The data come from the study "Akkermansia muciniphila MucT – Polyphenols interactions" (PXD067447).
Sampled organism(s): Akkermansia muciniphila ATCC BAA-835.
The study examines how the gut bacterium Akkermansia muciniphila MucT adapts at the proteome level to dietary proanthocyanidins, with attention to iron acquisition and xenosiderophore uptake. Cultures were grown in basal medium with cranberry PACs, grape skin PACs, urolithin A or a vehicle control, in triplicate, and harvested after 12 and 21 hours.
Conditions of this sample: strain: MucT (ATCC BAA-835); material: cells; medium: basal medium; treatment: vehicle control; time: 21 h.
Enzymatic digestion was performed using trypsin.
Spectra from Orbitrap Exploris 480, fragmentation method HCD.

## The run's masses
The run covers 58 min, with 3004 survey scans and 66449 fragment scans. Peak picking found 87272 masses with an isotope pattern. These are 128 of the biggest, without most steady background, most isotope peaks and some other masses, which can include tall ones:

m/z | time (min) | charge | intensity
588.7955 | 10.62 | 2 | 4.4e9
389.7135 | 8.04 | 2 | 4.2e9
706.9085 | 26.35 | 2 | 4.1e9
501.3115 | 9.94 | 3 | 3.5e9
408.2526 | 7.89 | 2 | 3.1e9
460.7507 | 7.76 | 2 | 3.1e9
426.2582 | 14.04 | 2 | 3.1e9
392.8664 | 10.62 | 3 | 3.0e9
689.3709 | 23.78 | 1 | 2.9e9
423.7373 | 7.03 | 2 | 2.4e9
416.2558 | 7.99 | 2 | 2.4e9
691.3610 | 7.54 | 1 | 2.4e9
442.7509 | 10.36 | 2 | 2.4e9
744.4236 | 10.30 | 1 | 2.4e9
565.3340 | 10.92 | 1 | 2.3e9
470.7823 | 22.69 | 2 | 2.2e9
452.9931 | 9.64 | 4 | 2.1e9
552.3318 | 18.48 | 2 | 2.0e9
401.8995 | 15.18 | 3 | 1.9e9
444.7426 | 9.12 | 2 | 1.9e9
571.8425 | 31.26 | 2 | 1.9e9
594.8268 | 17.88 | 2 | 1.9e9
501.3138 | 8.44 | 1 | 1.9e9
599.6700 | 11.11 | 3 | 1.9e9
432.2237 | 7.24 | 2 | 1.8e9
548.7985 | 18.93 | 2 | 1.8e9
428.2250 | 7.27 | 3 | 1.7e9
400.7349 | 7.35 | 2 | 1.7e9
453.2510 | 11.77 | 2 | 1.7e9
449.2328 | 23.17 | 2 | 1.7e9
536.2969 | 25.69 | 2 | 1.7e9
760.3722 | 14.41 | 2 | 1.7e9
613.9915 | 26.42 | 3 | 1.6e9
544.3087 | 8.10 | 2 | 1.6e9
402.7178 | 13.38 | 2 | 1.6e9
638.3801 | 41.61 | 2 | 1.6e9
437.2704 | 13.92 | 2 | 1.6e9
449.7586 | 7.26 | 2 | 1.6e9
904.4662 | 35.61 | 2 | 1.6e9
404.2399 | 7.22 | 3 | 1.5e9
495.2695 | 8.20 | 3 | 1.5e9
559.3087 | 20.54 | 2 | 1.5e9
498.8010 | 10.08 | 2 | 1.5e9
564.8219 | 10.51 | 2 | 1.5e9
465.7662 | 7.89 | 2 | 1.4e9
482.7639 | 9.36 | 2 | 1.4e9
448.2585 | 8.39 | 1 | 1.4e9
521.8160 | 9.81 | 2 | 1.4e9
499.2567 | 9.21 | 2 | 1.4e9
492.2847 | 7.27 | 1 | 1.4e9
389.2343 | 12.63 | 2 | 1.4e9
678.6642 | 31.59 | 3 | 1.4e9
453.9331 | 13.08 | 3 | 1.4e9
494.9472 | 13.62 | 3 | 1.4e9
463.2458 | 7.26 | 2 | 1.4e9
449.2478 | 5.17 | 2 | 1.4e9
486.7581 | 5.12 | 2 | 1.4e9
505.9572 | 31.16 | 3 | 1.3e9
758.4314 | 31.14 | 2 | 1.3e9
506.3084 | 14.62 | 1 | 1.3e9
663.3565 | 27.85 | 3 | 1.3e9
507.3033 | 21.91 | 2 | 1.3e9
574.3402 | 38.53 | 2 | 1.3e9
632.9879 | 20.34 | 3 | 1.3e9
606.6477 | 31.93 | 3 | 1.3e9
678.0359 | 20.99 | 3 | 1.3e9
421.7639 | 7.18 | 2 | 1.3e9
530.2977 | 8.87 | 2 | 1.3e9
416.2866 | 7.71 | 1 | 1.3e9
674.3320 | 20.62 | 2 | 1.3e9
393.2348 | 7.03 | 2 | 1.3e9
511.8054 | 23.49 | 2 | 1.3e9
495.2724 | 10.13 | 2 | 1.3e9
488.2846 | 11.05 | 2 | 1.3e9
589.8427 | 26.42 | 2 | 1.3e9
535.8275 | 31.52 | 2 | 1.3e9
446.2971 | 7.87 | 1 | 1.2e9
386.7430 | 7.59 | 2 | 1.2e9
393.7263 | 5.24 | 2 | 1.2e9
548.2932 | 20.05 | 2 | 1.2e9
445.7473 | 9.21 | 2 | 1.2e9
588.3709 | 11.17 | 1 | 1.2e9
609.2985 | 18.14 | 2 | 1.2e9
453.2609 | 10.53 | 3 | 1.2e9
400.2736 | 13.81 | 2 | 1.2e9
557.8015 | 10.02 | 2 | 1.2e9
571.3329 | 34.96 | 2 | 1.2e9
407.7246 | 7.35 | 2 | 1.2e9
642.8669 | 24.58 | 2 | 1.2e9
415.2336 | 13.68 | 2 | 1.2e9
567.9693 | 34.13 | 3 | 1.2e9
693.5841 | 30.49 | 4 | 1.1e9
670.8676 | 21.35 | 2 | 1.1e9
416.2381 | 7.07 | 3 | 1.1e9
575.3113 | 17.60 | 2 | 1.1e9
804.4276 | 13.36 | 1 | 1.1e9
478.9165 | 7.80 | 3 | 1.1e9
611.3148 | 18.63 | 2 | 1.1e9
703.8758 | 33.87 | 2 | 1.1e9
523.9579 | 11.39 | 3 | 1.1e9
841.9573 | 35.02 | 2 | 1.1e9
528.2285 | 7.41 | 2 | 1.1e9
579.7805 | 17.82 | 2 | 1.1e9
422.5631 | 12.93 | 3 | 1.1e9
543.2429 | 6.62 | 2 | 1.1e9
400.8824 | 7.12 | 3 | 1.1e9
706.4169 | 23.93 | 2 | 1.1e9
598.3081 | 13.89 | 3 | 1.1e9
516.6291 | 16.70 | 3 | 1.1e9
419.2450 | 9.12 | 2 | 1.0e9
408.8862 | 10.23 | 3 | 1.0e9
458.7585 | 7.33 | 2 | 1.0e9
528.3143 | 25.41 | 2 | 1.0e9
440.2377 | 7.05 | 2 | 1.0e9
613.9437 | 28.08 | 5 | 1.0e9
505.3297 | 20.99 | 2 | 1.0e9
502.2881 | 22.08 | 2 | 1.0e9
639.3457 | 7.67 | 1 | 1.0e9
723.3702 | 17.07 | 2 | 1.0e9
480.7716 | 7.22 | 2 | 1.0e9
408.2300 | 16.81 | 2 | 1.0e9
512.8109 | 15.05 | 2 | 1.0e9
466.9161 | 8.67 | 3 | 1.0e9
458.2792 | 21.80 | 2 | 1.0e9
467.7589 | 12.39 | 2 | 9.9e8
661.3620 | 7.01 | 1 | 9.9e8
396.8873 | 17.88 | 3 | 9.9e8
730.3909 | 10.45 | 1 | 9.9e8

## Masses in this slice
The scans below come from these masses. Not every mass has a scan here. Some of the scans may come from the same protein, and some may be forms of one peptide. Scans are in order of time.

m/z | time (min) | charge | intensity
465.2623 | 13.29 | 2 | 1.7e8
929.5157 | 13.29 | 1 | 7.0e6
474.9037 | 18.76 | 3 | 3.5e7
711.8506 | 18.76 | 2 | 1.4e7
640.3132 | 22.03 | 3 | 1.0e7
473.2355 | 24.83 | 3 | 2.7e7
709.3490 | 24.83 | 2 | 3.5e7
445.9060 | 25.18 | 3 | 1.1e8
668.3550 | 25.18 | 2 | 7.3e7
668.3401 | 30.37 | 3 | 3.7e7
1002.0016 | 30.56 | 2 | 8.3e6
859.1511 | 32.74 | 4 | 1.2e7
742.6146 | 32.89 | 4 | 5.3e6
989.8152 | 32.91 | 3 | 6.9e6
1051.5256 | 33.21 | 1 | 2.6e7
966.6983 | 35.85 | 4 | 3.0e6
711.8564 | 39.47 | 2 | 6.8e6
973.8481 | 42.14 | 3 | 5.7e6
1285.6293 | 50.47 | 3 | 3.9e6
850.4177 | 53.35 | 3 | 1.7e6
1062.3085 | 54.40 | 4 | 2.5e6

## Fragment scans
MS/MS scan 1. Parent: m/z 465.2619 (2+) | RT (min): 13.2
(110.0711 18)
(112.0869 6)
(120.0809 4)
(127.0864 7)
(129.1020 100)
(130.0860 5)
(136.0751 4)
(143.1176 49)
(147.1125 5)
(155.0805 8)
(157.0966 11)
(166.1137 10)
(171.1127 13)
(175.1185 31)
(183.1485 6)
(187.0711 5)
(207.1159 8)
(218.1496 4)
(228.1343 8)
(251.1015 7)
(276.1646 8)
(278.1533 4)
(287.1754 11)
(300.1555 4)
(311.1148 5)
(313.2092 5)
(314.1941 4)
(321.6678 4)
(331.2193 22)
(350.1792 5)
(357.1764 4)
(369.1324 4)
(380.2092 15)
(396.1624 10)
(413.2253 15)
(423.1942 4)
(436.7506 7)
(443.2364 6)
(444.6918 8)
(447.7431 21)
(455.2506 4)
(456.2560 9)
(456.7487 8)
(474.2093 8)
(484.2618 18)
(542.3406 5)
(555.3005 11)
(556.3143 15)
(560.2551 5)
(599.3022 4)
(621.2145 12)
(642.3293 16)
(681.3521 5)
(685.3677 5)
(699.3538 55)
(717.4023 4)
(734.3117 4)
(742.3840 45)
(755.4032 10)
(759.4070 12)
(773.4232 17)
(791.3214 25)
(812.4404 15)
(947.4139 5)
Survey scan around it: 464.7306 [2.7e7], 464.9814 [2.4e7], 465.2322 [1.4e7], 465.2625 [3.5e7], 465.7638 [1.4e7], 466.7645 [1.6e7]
Proposed peptides:
  GLGELERR - almost certain
From: DUF1015 domain-containing protein (Amuc_0704, B2UQ06)
Labelled peaks: 112.0869 = Imm-R-17 | 143.1176 = a2 | 171.1127 = b2 | 175.1185 = y1 | 228.1343 = b3 | 287.1754 = y4^2+ | 300.1555 = internal-LGE | 313.2092 = y2-18 | 314.1941 = y2-17 | 331.2193 = y2 | 357.1764 = b4 | 380.2092 = y6^2+ | 436.7506 = y7^2+ | 443.2364 = y3-17 | 456.2560 = precursor-18^2+ | 456.7487 = precursor-17^2+ | 556.3143 = y4-17 | 599.3022 = b6 | 685.3677 = y5-17 | 742.3840 = y6-17 | 755.4032 = b7 | 759.4070 = y6
Likely also present: GVCQHHDLGPLGSAAHTR/4 at m/z 464.73, with 157.0966 = b2 | 276.1646 = y2 | 413.2253 = y3 | 484.2618 = y4 | 555.3005 = y5 | 642.3293 = y6 | 699.3538 = y7 | 812.4404 = y8 | 947.4139 = b9

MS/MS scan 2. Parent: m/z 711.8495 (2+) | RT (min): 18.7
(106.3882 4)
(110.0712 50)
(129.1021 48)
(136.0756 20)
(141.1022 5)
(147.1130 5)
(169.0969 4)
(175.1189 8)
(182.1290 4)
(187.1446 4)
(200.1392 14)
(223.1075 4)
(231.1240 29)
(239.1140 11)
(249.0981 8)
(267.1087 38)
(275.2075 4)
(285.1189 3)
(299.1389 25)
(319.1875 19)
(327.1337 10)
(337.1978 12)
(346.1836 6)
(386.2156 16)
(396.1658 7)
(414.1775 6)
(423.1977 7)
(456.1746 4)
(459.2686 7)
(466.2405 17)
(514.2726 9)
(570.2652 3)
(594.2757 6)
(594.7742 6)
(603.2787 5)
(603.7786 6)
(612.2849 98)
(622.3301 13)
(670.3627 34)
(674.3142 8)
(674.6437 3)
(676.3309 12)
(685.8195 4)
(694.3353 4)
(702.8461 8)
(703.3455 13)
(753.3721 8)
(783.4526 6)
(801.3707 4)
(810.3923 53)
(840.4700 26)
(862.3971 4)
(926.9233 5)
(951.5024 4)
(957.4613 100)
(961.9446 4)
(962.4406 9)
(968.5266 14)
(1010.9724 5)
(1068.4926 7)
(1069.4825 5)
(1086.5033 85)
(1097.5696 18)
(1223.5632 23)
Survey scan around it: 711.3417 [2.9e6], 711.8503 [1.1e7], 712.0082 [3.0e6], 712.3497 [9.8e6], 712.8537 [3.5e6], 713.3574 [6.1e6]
Proposed peptides:
  AKHEFGMYLNGR - almost certain
From: DUF1015 domain-containing protein (Amuc_0704, B2UQ06)
Labelled peaks: 110.0712 = Imm-H | 136.0756 = Imm-Y | 175.1189 = y1 | 182.1290 = b2-18 | 200.1392 = b2 | 239.1140 = internal-HE-28 | 249.0981 = internal-HE-18 | 267.1087 = internal-HE | 319.1875 = b3-18 | 337.1978 = b3 | 346.1836 = y3 | 396.1658 = internal-HEF-18 | 414.1775 = internal-HEF | 459.2686 = y4 | 466.2405 = b4 | 603.2787 = y10-18^2+ | 603.7786 = y10-18^2+ isotope | 612.2849 = y10^2+ | 622.3301 = y5 | 676.3309 = y11^2+ | 702.8461 = precursor-18^2+ | 703.3455 = precursor-18^2+ isotope | 753.3721 = y6 | 801.3707 = b7 | 810.3923 = y7 | 957.4613 = y8 | 1068.4926 = y9-18 | 1069.4825 = y9-17 | 1086.5033 = y9 | 1223.5632 = y10

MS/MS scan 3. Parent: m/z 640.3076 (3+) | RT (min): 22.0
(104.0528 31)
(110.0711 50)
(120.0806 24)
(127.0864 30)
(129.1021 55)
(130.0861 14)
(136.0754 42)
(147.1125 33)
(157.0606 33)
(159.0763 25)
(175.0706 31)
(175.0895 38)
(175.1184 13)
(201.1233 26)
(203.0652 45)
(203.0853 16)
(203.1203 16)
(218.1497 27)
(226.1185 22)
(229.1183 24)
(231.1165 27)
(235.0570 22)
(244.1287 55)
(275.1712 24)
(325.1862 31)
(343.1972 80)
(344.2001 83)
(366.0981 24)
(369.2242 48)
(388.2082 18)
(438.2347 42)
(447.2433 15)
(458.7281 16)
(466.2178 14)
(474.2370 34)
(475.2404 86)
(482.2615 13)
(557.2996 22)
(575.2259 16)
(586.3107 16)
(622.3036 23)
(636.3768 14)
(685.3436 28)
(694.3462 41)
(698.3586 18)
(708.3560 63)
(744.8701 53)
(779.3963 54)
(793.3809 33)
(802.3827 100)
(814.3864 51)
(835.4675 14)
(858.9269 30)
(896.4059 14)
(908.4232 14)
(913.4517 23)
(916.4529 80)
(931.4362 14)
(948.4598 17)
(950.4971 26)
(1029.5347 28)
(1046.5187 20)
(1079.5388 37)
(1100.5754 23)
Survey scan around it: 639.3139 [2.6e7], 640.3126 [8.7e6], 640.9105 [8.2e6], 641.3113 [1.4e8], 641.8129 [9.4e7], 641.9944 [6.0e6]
Proposed peptides:
  SDIDTSEAAIHAPETYAK - almost certain
From: DUF1015 domain-containing protein (Amuc_0704, B2UQ06)
Labelled peaks: 110.0711 = Imm-H | 129.1021 = y1-18 | 130.0861 = y1-17 | 136.0754 = Imm-Y | 147.1125 = y1 | 175.0706 = a2 | 201.1233 = y2-17 | 203.0652 = b2 | 218.1497 = y2 | 229.1183 = internal-DI | 458.7281 = y8^2+ | 482.2615 = y4 | 586.3107 = y11^2+ | 685.3436 = y13-18^2+ | 694.3462 = y13^2+ | 708.3560 = y6 | 744.8701 = y14^2+ | 779.3963 = y7 | 793.3809 = y15-18^2+ | 802.3827 = y15^2+ | 858.9269 = y16^2+ | 916.4529 = y8 | 1029.5347 = y9 | 1100.5754 = y10

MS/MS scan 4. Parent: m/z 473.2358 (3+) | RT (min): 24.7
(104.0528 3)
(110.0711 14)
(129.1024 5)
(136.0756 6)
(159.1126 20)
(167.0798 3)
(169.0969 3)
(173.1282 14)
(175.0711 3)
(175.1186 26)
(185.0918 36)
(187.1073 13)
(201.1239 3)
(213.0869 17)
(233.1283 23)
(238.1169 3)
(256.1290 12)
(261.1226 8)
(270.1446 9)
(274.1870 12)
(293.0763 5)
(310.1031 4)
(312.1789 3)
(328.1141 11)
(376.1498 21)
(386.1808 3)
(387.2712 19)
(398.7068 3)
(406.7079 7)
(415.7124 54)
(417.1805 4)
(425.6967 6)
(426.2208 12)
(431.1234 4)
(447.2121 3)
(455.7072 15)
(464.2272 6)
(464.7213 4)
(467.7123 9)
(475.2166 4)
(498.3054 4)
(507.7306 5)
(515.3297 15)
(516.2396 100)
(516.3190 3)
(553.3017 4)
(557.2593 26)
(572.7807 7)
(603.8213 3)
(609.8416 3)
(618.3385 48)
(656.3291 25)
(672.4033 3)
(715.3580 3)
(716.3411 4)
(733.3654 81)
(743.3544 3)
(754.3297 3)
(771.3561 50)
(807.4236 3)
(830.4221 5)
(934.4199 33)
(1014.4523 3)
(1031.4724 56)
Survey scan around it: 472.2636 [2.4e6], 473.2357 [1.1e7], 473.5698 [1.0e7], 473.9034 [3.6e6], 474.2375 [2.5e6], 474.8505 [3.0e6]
Proposed peptides:
  VSSLPYDVMNHR - almost certain
From: DUF1015 domain-containing protein (Amuc_0704, B2UQ06)
Labelled peaks: 104.0528 = Imm-M | 110.0711 = Imm-H | 136.0756 = Imm-Y | 159.1126 = a2 | 169.0969 = b2-18 | 173.1282 = internal-SL-28 | 175.0711 = internal-SS | 175.1186 = y1 | 187.1073 = b2 | 201.1239 = internal-SL | 233.1283 = internal-PY-28 | 256.1290 = b3-18 | 261.1226 = internal-PY | 312.1789 = y2 | 376.1498 = internal-PYD | 386.1808 = y6^2+ | 426.2208 = y3 | 467.7123 = y7^2+ | 475.2166 = internal-PYDV | 507.7306 = y8-17^2+ | 516.2396 = y8^2+ | 557.2593 = y4 | 572.7807 = y9^2+ | 656.3291 = y5 | 754.3297 = y6-17 | 771.3561 = y6 | 934.4199 = y7 | 1014.4523 = y8-17 | 1031.4724 = y8

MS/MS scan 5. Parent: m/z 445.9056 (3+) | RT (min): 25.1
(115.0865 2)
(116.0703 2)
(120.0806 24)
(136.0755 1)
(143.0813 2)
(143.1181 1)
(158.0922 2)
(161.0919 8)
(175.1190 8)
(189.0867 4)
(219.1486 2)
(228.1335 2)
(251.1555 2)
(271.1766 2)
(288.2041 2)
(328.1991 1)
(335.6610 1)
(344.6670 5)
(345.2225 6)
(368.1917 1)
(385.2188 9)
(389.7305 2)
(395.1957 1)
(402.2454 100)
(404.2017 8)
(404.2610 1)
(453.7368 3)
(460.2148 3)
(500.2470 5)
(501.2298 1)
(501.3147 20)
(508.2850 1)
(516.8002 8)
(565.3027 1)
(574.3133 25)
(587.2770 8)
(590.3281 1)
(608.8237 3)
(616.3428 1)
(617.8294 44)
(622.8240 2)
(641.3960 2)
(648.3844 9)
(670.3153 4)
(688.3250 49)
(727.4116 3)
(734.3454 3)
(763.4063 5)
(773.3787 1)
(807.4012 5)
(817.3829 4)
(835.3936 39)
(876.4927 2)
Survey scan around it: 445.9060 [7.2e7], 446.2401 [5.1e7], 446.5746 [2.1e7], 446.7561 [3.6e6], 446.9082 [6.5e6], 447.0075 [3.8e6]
Proposed peptides:
  TSDRIDFVGGIR - almost certain
From: DUF1015 domain-containing protein (Amuc_0704, B2UQ06)
Labelled peaks: 120.0806 = Imm-F | 158.0922 = y1-17 | 161.0919 = a2 | 175.1190 = y1 | 189.0867 = b2 | 228.1335 = internal-GGI | 271.1766 = y2-17 | 288.2041 = y2 | 328.1991 = y3-17 | 335.6610 = b6-18^2+ | 344.6670 = b6^2+ | 345.2225 = y3 | 385.2188 = y4-17 | 402.2454 = y4 | 460.2148 = b4 | 500.2470 = internal-DRID | 501.3147 = y5 | 508.2850 = y9-17^2+ | 516.8002 = y9^2+ | 565.3027 = y10-18^2+ | 574.3133 = y10^2+ | 608.8237 = y11-18^2+ | 617.8294 = y11^2+ | 648.3844 = y6 | 670.3153 = b6-18 | 688.3250 = b6 | 763.4063 = y7 | 807.4012 = a7 | 817.3829 = b7-18 | 835.3936 = b7 | 876.4927 = y8

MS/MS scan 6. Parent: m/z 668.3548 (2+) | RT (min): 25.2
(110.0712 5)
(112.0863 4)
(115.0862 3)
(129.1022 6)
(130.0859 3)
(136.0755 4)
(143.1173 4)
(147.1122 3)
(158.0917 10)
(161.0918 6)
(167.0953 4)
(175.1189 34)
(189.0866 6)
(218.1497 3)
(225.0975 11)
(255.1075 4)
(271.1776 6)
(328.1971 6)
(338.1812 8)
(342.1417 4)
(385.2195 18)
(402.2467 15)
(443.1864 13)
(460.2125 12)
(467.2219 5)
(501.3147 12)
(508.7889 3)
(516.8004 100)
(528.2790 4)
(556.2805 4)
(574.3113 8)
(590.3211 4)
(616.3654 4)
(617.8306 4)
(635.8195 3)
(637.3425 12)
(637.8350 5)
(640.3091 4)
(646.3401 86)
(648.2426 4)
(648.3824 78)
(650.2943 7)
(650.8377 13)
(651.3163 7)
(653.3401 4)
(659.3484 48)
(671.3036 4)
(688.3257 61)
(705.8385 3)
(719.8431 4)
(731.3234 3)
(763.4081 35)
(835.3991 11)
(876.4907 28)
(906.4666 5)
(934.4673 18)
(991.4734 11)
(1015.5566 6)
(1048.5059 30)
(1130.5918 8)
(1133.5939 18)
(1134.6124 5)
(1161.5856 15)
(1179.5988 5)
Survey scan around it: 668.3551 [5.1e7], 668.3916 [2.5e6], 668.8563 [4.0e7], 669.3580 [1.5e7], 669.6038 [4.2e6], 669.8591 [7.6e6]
The same neutral mass as scan 5, at another charge and at about the same time. Recurring here: scan 5's y4, y5, y6, y7, y8, y9^2+, y10^2+ and y11^2+.
Proposed peptides:
  TSDRIDFVGGIR - almost certain
From: DUF1015 domain-containing protein (Amuc_0704, B2UQ06)
Labelled peaks: 112.0863 = Imm-R-17 | 158.0917 = y1-17 | 161.0918 = a2 | 175.1189 = y1 | 189.0866 = b2 | 271.1776 = y2-17 | 328.1971 = y3-17 | 385.2195 = y4-17 | 402.2467 = y4 | 443.1864 = b4-17 | 460.2125 = b4 | 501.3147 = y5 | 516.8004 = y9^2+ | 574.3113 = y10^2+ | 617.8306 = y11^2+ | 648.3824 = y6 | 659.3484 = precursor-18^2+ | 671.3036 = b6-17 | 688.3257 = b6 | 763.4081 = y7 | 835.3991 = b7 | 876.4907 = y8 | 906.4666 = a8 | 934.4673 = b8 | 1048.5059 = b10 | 1130.5918 = y10-17 | 1133.5939 = a11 | 1161.5856 = b11

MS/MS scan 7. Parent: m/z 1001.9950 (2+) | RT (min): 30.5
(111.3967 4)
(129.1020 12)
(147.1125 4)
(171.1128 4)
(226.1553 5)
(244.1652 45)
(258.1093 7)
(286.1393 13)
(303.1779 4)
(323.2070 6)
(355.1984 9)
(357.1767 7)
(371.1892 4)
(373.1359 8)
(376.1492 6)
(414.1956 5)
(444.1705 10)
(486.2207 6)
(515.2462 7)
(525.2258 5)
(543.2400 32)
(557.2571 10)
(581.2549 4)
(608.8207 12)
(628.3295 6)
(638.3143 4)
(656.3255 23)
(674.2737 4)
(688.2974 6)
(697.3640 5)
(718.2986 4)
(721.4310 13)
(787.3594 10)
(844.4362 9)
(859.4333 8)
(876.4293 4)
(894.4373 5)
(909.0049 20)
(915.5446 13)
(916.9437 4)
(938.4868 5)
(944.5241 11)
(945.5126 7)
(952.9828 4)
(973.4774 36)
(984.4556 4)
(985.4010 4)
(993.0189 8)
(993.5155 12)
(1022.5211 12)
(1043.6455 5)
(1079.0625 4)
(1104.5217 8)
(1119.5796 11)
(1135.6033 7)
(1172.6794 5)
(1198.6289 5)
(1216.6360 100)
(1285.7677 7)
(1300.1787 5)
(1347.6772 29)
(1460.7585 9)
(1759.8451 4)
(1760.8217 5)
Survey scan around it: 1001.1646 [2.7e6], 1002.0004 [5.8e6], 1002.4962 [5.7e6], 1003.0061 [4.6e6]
Proposed peptides:
  VADAGEIMPPKSTWFEPK - highly likely
From: DUF1015 domain-containing protein (Amuc_0704, B2UQ06)
Labelled peaks: 129.1020 = y1-18 | 147.1125 = y1 | 171.1128 = b2 | 226.1553 = y2-18 | 244.1652 = y2 | 258.1093 = internal-ADA | 286.1393 = b3 | 323.2070 = internal-PPK | 355.1984 = y3-18 | 357.1767 = b4 | 371.1892 = internal-AGEI | 373.1359 = internal-DAGE | 414.1956 = b5 | 515.2462 = a6 | 525.2258 = b6-18 | 543.2400 = b6 | 608.8207 = y10^2+ | 628.3295 = a7 | 638.3143 = b7-18 | 656.3255 = b7 | 697.3640 = internal-PPKSTW | 787.3594 = b8 | 859.4333 = y15^2+ | 876.4293 = y7-18 | 894.4373 = y7 | 916.9437 = y16^2+ | 1022.5211 = y8 | 1119.5796 = y9 | 1198.6289 = y10-18 | 1216.6360 = y10 | 1347.6772 = y11 | 1460.7585 = y12 | 1759.8451 = b16

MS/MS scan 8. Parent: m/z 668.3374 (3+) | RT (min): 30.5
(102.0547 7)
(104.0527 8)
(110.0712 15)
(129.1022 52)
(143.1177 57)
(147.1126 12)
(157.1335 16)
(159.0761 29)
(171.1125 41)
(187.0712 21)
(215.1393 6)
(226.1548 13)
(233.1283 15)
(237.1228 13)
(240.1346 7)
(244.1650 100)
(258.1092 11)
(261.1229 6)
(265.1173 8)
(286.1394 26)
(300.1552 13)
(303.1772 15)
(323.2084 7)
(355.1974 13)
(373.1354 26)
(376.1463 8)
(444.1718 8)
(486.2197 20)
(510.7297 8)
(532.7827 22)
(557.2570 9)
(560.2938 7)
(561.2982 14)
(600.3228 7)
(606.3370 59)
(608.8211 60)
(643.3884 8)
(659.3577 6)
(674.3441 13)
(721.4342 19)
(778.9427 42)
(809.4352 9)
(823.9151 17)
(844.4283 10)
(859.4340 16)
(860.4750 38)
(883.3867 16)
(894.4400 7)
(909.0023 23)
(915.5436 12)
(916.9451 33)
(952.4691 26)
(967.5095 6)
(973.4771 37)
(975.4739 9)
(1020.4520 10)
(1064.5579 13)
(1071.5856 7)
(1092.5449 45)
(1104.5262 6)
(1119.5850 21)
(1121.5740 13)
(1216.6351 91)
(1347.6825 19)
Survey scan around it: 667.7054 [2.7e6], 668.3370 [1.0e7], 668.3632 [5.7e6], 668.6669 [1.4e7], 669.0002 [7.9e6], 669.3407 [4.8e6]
Same neutral mass as scan 7, in a different charge state and at about the same time. Shared peaks include scan 7's y2, y7, y9, y10, y10^2+, y11, y15^2+ and y16^2+.
Proposed peptides:
  VADAGEIMPPKSTWFEPK - almost certain
From: DUF1015 domain-containing protein (Amuc_0704, B2UQ06)
Labelled peaks: 102.0547 = Imm-E | 104.0527 = Imm-M | 129.1022 = y1-18 | 143.1177 = a2 | 147.1126 = y1 | 159.0761 = internal-AD-28 | 171.1125 = b2 | 187.0712 = internal-AD | 226.1548 = y2-18 | 244.1650 = y2 | 258.1092 = internal-ADA | 286.1394 = b3 | 300.1552 = internal-GEI | 323.2084 = internal-PPK | 355.1974 = y3-18 | 373.1354 = internal-DAGE | 560.2938 = y9^2+ | 608.8211 = y10^2+ | 674.3441 = y11^2+ | 823.9151 = y14^2+ | 859.4340 = y15^2+ | 894.4400 = y7 | 916.9451 = y16^2+ | 952.4691 = y17^2+ | 1092.5449 = b11-17 | 1119.5850 = y9 | 1216.6351 = y10 | 1347.6825 = y11

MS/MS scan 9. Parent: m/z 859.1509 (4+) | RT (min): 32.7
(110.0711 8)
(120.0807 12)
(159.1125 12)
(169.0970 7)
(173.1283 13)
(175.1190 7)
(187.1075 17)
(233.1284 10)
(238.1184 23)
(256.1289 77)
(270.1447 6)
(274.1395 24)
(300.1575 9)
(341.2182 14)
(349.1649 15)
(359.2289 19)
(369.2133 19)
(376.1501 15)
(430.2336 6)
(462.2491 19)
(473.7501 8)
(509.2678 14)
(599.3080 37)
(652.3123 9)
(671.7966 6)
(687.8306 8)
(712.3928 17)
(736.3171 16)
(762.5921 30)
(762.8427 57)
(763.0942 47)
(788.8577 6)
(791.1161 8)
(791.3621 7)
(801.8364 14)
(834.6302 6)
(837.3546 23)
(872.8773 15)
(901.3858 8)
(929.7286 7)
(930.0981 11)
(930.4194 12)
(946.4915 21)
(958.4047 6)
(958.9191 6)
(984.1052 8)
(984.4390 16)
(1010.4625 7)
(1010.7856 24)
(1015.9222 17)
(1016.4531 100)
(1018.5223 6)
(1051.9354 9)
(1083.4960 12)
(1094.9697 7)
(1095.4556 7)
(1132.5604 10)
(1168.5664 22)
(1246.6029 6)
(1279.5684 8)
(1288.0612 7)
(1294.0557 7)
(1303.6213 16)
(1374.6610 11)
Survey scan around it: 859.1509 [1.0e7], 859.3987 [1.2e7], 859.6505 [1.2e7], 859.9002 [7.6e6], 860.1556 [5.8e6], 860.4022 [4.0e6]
Proposed peptides:
  VSSLPYDVMNHREAEEMAAGNDASFLHIC[+71.0371]R - highly likely
From: DUF1015 domain-containing protein (Amuc_0704, B2UQ06)
Labelled peaks: 110.0711 = Imm-H | 120.0807 = Imm-F | 159.1125 = a2 | 169.0970 = b2-18 | 175.1190 = y1 | 187.1075 = b2 | 256.1289 = b3-18 | 274.1395 = b3 | 300.1575 = y4^2+ | 349.1649 = y2 | 369.2133 = b4-18 | 376.1501 = internal-PYD | 430.2336 = y6^2+ | 462.2491 = y3 | 473.7501 = y7^2+ | 509.2678 = y8^2+ | 599.3080 = y4 | 652.3123 = y11^2+ | 687.8306 = y12^2+ | 712.3928 = y5 | 946.4915 = y7 | 984.1052 = y25^3+ | 984.4390 = y25^3+ isotope | 1016.4531 = y26^3+ | 1132.5604 = y9 | 1246.6029 = y10 | 1288.0612 = b24^2+ | 1303.6213 = y11 | 1374.6610 = y12

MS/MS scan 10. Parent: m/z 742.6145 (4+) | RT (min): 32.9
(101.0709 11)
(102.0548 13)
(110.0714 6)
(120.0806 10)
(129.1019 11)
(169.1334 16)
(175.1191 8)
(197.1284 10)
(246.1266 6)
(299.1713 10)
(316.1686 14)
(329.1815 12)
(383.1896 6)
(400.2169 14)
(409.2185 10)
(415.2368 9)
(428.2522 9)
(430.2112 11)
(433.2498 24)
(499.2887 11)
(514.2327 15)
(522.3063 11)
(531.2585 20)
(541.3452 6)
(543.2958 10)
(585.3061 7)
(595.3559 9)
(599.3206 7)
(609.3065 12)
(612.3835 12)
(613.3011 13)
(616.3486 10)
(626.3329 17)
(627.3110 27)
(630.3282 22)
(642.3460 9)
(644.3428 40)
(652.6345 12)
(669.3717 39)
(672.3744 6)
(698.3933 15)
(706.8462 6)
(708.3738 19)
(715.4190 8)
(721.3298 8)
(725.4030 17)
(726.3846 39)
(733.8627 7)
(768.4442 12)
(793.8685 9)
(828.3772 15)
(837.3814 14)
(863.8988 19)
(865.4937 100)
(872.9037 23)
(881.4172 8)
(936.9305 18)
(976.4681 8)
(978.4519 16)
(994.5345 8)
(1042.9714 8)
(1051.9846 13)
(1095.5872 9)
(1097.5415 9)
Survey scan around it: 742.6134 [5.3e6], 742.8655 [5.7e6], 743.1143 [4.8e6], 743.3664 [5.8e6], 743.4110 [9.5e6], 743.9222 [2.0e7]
Proposed peptides:
  EKELDRIEHFDACSAQTEPVFLAYR - almost certain
From: DUF1015 domain-containing protein (Amuc_0704, B2UQ06)
Labelled peaks: 101.0709 = Imm-Q | 102.0548 = a1 | 110.0714 = Imm-H | 120.0806 = Imm-F | 169.1334 = internal-PV-28 | 175.1191 = y1 | 197.1284 = internal-PV | 409.2185 = y3 | 433.2498 = y7^2+ | 522.3063 = y4 | 669.3717 = y5 | 706.8462 = b11^2+ | 768.4442 = y6 | 793.8685 = b13^2+ | 828.3772 = b14-18^2+ | 837.3814 = b14^2+ | 863.8988 = b15-18^2+ | 865.4937 = y7 | 872.9037 = b15^2+ | 936.9305 = b16^2+ | 978.4519 = b17-18^2+ | 994.5345 = y8 | 1042.9714 = b18-18^2+ | 1051.9846 = b18^2+ | 1095.5872 = y9

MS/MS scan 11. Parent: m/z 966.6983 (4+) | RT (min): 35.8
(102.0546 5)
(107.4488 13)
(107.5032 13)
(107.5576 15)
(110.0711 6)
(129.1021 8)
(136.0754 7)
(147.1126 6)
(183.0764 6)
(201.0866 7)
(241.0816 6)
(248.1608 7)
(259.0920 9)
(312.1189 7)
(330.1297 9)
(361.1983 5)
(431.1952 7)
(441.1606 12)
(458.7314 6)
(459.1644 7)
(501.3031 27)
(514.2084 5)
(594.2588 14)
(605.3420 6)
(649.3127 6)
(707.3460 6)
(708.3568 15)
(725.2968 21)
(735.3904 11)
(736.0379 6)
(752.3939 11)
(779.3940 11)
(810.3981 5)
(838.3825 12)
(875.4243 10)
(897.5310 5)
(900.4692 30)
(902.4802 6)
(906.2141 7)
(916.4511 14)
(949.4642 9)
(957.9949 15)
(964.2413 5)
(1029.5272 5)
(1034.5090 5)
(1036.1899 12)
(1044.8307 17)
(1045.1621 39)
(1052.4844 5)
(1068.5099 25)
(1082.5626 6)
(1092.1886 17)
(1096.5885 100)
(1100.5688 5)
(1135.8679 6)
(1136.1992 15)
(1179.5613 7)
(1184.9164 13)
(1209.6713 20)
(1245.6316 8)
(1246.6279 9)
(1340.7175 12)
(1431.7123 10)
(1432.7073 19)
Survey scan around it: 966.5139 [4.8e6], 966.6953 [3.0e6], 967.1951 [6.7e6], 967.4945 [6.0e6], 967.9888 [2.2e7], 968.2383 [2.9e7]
Compared with scan 3, the neutral mass is about 1944.86 Da heavier. Recurring here: that scan's y1, y6, y7, y8, y8^2+, y9 and y10.
Proposed peptides:
  EAEEMAAGNDASFLHICRSDIDTSEAAIHAPETYAK - highly likely
From: DUF1015 domain-containing protein (Amuc_0704, B2UQ06)
Labelled peaks: 102.0546 = a1 | 110.0711 = Imm-H | 129.1021 = y1-18 | 136.0754 = Imm-Y | 147.1126 = y1 | 183.0764 = b2-18 | 201.0866 = b2 | 312.1189 = b3-18 | 330.1297 = b3 | 441.1606 = b4-18 | 458.7314 = y8^2+ | 708.3568 = y6 | 779.3940 = y7 | 916.4511 = y8 | 949.4642 = y26^3+ | 1029.5272 = y9 | 1044.8307 = y29^3+ | 1045.1621 = y29^3+ isotope | 1068.5099 = y30^3+ | 1082.5626 = y10-18 | 1092.1886 = y31^3+ | 1100.5688 = y10 | 1135.8679 = y32^3+ | 1136.1992 = y32^3+ isotope

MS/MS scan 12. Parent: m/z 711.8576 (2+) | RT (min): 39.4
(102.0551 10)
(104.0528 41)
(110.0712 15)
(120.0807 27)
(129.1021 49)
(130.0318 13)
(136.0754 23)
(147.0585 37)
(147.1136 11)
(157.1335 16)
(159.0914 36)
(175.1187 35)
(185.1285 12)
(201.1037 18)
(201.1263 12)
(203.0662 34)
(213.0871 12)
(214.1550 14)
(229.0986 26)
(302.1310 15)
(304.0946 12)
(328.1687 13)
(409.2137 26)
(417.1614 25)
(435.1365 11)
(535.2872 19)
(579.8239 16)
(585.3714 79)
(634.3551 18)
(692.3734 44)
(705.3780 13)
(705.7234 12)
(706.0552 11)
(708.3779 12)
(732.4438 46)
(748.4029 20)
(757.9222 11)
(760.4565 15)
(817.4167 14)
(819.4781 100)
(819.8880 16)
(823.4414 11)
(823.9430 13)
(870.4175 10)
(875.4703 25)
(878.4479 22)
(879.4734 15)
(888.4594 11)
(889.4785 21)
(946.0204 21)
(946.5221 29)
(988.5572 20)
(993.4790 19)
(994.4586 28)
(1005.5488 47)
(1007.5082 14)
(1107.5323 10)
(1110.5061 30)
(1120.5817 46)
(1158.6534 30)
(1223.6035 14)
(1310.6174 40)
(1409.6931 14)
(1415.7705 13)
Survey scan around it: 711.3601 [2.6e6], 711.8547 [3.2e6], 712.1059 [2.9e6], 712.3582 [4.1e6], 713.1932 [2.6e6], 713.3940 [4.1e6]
Proposed peptides:
  SDVDWSFPITVR with an M+1 precursor - almost certain
From: ABC transporter related (Amuc_0055, B2ULB2)
Labelled peaks: 120.0807 = Imm-F | 159.0914 = Imm-W | 175.1187 = y1 | 203.0662 = b2 | 302.1310 = b3 | 417.1614 = b4 | 585.3714 = y5 | 732.4438 = y6 | 819.4781 = y7 | 1005.5488 = y8 | 1120.5817 = y9

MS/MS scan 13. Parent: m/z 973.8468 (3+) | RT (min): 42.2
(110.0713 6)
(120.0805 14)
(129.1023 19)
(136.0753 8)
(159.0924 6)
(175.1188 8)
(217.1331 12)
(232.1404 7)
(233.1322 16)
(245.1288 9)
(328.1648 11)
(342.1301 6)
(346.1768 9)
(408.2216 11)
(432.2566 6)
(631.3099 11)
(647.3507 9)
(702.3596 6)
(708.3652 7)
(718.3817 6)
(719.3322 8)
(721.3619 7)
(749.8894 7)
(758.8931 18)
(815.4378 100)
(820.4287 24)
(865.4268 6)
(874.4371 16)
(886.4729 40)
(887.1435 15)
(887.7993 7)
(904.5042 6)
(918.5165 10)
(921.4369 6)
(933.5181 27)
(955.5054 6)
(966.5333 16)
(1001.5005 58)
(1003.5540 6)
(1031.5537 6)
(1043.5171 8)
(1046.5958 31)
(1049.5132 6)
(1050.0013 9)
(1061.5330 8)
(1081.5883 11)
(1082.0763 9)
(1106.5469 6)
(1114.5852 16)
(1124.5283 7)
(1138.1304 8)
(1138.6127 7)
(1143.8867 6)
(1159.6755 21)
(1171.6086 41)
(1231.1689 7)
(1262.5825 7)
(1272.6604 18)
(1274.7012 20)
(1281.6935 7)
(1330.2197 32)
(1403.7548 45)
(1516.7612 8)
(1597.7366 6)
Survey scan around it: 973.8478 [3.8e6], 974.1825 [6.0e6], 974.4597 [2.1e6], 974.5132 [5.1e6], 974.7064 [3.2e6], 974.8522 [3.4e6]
Proposed peptides:
  ALAQEAHVLLLDEPFTGLDAPASQSLGR - almost certain
From: ABC transporter related (Amuc_0055, B2ULB2)
Labelled peaks: 110.0713 = Imm-H | 120.0805 = Imm-F | 175.1188 = y1 | 217.1331 = internal-PF-28 | 232.1404 = y2 | 245.1288 = internal-PF | 328.1648 = internal-PFT-18 | 342.1301 = internal-DEP | 346.1768 = internal-PFT | 408.2216 = y8^2+ | 432.2566 = y4 | 631.3099 = internal-PFTGLD | 647.3507 = y6 | 718.3817 = y7 | 721.3619 = b7 | 749.8894 = y15-18^2+ | 758.8931 = y15^2+ | 815.4378 = y8 | 820.4287 = b8 | 886.4729 = y9 | 933.5181 = b9 | 1001.5005 = y10 | 1046.5958 = b10 | 1114.5852 = y11 | 1159.6755 = b11 | 1171.6086 = y12 | 1272.6604 = y13 | 1274.7012 = b12 | 1403.7548 = b13 | 1516.7612 = y15

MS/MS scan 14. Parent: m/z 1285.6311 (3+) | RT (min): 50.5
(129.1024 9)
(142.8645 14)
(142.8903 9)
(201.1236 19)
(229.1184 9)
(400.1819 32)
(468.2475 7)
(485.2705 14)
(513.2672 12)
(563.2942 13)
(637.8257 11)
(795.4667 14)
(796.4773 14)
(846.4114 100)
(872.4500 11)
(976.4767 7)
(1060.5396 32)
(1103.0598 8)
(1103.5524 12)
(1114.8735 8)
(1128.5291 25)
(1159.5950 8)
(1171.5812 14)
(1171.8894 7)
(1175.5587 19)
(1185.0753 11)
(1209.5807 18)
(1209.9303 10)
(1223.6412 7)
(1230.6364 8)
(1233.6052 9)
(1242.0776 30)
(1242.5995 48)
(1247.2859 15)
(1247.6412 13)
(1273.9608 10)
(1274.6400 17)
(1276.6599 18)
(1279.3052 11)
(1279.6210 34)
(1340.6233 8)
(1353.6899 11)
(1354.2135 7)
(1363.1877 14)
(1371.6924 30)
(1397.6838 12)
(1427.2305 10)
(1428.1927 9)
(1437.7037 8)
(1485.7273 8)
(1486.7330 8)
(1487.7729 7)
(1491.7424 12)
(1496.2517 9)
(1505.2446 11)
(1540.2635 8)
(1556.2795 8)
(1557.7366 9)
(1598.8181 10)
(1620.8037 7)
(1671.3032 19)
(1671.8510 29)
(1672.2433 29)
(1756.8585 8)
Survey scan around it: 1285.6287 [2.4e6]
Proposed peptides:
  DLNGLTEEEFMEKLRTSFDINPVDTIPGEGYAPR with an M+1 precursor - almost certain
From: DUF1015 domain-containing protein (Amuc_0704, B2UQ06)
Labelled peaks: 201.1236 = a2 | 229.1184 = b2 | 400.1819 = b4 | 485.2705 = a5 | 513.2672 = b5 | 563.2942 = y5 | 637.8257 = y12^2+ | 846.4114 = y8 | 1060.5396 = y10 | 1103.0598 = y20^2+ | 1103.5524 = y20^2+ isotope | 1128.5291 = b19^2+ | 1159.5950 = y21^2+ | 1175.5587 = y11 | 1185.0753 = b20^2+ | 1223.6412 = y22^2+ | 1242.0776 = b21^2+ | 1274.6400 = y12 | 1279.3052 = precursor-18^3+ | 1279.6210 = precursor-17^3+ | 1353.6899 = y24^2+ | 1371.6924 = y13 | 1397.6838 = b24^2+ | 1427.2305 = y25^2+ | 1485.7273 = y14 | 1486.7330 = y14 isotope | 1491.7424 = y26^2+ | 1556.2795 = y27^2+ | 1598.8181 = y15 | 1620.8037 = y28^2+ | 1671.3032 = y29^2+

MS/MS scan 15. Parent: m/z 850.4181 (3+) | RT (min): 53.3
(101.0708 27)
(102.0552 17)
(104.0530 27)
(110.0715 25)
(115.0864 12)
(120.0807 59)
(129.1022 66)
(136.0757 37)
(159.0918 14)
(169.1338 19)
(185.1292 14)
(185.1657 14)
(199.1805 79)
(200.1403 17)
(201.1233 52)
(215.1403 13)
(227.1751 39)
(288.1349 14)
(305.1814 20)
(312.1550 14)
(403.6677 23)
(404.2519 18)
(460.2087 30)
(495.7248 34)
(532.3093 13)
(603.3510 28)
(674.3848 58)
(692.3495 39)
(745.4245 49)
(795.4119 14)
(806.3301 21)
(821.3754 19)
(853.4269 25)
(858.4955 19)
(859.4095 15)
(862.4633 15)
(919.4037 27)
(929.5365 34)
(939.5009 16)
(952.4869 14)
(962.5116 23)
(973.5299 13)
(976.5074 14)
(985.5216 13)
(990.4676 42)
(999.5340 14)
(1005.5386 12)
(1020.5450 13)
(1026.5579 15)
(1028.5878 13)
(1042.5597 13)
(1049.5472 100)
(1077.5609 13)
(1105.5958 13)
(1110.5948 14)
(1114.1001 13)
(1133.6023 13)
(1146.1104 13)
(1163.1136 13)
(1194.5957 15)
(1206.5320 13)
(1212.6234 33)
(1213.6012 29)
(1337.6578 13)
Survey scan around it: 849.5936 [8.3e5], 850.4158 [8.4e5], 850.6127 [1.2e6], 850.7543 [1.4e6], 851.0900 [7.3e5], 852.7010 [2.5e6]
Proposed peptides:
  RC[+71.0371]SGEMALAFSLYPVTMADLFR - less likely
From: DUF1015 domain-containing protein (Amuc_0704, B2UQ06), if the peptide is right
Labelled peaks: 102.0552 = Imm-E | 104.0530 = Imm-M | 120.0807 = Imm-F | 136.0757 = Imm-Y | 403.6677 = b7^2+ | 460.2087 = b8^2+ | 495.7248 = b9^2+ | 806.3301 = b7 | 853.4269 = y7 | 919.4037 = b8 | 952.4869 = y8 | 990.4676 = b9 | 1049.5472 = y9 | 1194.5957 = y10-18 | 1206.5320 = b11-18 | 1212.6234 = y10 | 1337.6578 = b12

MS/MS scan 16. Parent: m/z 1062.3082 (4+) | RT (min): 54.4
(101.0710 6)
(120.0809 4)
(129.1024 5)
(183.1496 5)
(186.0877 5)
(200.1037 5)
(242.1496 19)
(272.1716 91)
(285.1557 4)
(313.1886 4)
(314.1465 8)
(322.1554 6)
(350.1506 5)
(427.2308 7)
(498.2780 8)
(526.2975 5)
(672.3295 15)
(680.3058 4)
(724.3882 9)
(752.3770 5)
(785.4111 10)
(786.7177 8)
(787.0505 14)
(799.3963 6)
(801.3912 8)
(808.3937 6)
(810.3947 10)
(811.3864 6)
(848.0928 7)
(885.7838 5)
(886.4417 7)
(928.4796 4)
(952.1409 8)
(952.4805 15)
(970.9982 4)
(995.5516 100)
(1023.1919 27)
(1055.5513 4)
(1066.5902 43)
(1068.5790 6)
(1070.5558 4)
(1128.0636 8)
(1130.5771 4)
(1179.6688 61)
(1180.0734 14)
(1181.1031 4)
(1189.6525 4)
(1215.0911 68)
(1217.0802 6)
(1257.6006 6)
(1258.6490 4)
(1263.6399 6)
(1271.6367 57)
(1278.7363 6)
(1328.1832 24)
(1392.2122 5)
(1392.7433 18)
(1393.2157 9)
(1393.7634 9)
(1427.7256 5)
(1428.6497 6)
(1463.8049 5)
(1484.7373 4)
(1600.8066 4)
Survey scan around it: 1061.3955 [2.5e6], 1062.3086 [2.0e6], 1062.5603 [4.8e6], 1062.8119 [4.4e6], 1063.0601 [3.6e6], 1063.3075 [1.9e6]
Proposed peptides:
  WYSATAKPGTFPVGHPIESLDCAILQANVLAPILGIDDPR - highly likely
From: DUF1015 domain-containing protein (Amuc_0704, B2UQ06)
Labelled peaks: 101.0710 = Imm-Q | 120.0809 = Imm-F | 186.0877 = internal-AN | 200.1037 = internal-QA | 242.1496 = internal-LQ | 272.1716 = y2 | 285.1557 = internal-ANV | 313.1886 = internal-LQA | 314.1465 = internal-QAN | 322.1554 = a2 | 350.1506 = b2 | 427.2308 = internal-LQAN | 498.2780 = y9^2+ | 672.3295 = y6 | 680.3058 = b6 | 752.3770 = b21^3+ | 785.4111 = y7 | 786.7177 = b22^3+ | 787.0505 = b22^3+ isotope | 808.3937 = b7 | 810.3947 = b23^3+ | 848.0928 = b24^3+ | 885.7838 = b25^3+ | 928.4796 = b26^3+ | 952.1409 = b27^3+ | 952.4805 = b27^3+ isotope | 995.5516 = y9 | 1023.1919 = b29^3+ | 1066.5902 = y10 | 1070.5558 = b20^2+ | 1128.0636 = b21^2+ | 1179.6688 = y11 | 1189.6525 = y34^3+ | 1215.0911 = b23^2+ | 1271.6367 = b24^2+ | 1278.7363 = y12 | 1328.1832 = b25^2+ | 1392.2122 = b26^2+ | 1427.7256 = b27^2+ | 1463.8049 = y14 | 1484.7373 = b28^2+ | 1600.8066 = b15

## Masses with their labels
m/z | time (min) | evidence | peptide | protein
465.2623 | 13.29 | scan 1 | GLGELERR | DUF1015 domain-containing protein (B2UQ06)
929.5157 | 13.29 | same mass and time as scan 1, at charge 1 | GLGELERR | DUF1015 domain-containing protein (B2UQ06)
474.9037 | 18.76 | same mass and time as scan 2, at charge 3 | AKHEFGMYLNGR | DUF1015 domain-containing protein (B2UQ06)
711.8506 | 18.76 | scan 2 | AKHEFGMYLNGR | DUF1015 domain-containing protein (B2UQ06)
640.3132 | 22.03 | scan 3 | SDIDTSEAAIHAPETYAK | DUF1015 domain-containing protein (B2UQ06)
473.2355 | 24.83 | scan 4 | VSSLPYDVMNHR | DUF1015 domain-containing protein (B2UQ06)
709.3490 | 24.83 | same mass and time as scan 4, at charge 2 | VSSLPYDVMNHR | DUF1015 domain-containing protein (B2UQ06)
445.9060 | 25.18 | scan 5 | TSDRIDFVGGIR | DUF1015 domain-containing protein (B2UQ06)
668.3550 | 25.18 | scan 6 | TSDRIDFVGGIR | DUF1015 domain-containing protein (B2UQ06)
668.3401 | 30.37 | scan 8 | VADAGEIMPPKSTWFEPK | DUF1015 domain-containing protein (B2UQ06)
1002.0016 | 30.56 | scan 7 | VADAGEIMPPKSTWFEPK | DUF1015 domain-containing protein (B2UQ06)
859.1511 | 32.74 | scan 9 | VSSLPYDVMNHREAEEMAAGNDASFLHIC[+71.0371]R | DUF1015 domain-containing protein (B2UQ06)
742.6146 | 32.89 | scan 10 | EKELDRIEHFDACSAQTEPVFLAYR | DUF1015 domain-containing protein (B2UQ06)
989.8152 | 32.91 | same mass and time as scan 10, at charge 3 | EKELDRIEHFDACSAQTEPVFLAYR | DUF1015 domain-containing protein (B2UQ06)
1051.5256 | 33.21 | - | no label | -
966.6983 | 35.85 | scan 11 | EAEEMAAGNDASFLHICRSDIDTSEAAIHAPETYAK | DUF1015 domain-containing protein (B2UQ06)
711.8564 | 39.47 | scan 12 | SDVDWSFPITVR with an M+1 precursor | ABC transporter related (B2ULB2)
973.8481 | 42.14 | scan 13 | ALAQEAHVLLLDEPFTGLDAPASQSLGR | ABC transporter related (B2ULB2)
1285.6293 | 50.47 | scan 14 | DLNGLTEEEFMEKLRTSFDINPVDTIPGEGYAPR with an M+1 precursor | DUF1015 domain-containing protein (B2UQ06)
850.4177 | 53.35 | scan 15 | RC[+71.0371]SGEMALAFSLYPVTMADLFR (only a guess) | DUF1015 domain-containing protein (B2UQ06), if the peptide is right
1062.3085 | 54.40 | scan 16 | WYSATAKPGTFPVGHPIESLDCAILQANVLAPILGIDDPR | DUF1015 domain-containing protein (B2UQ06)

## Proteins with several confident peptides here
- Scans 1, 2, 3, 4, 5, 6, 7, 8, 9, 10, 11, 14 and 16: 11 peptides of DUF1015 domain-containing protein (Amuc_0704, B2UQ06). These scans cover residues 20-67, 127-151, 261-366 and 388-405 of its 417 residues. Scan 15 may belong here too.
- Scans 12 and 13: 2 peptides of ABC transporter related (Amuc_0055, B2ULB2). These scans cover residues 104-115 and 173-200 of its 266 residues.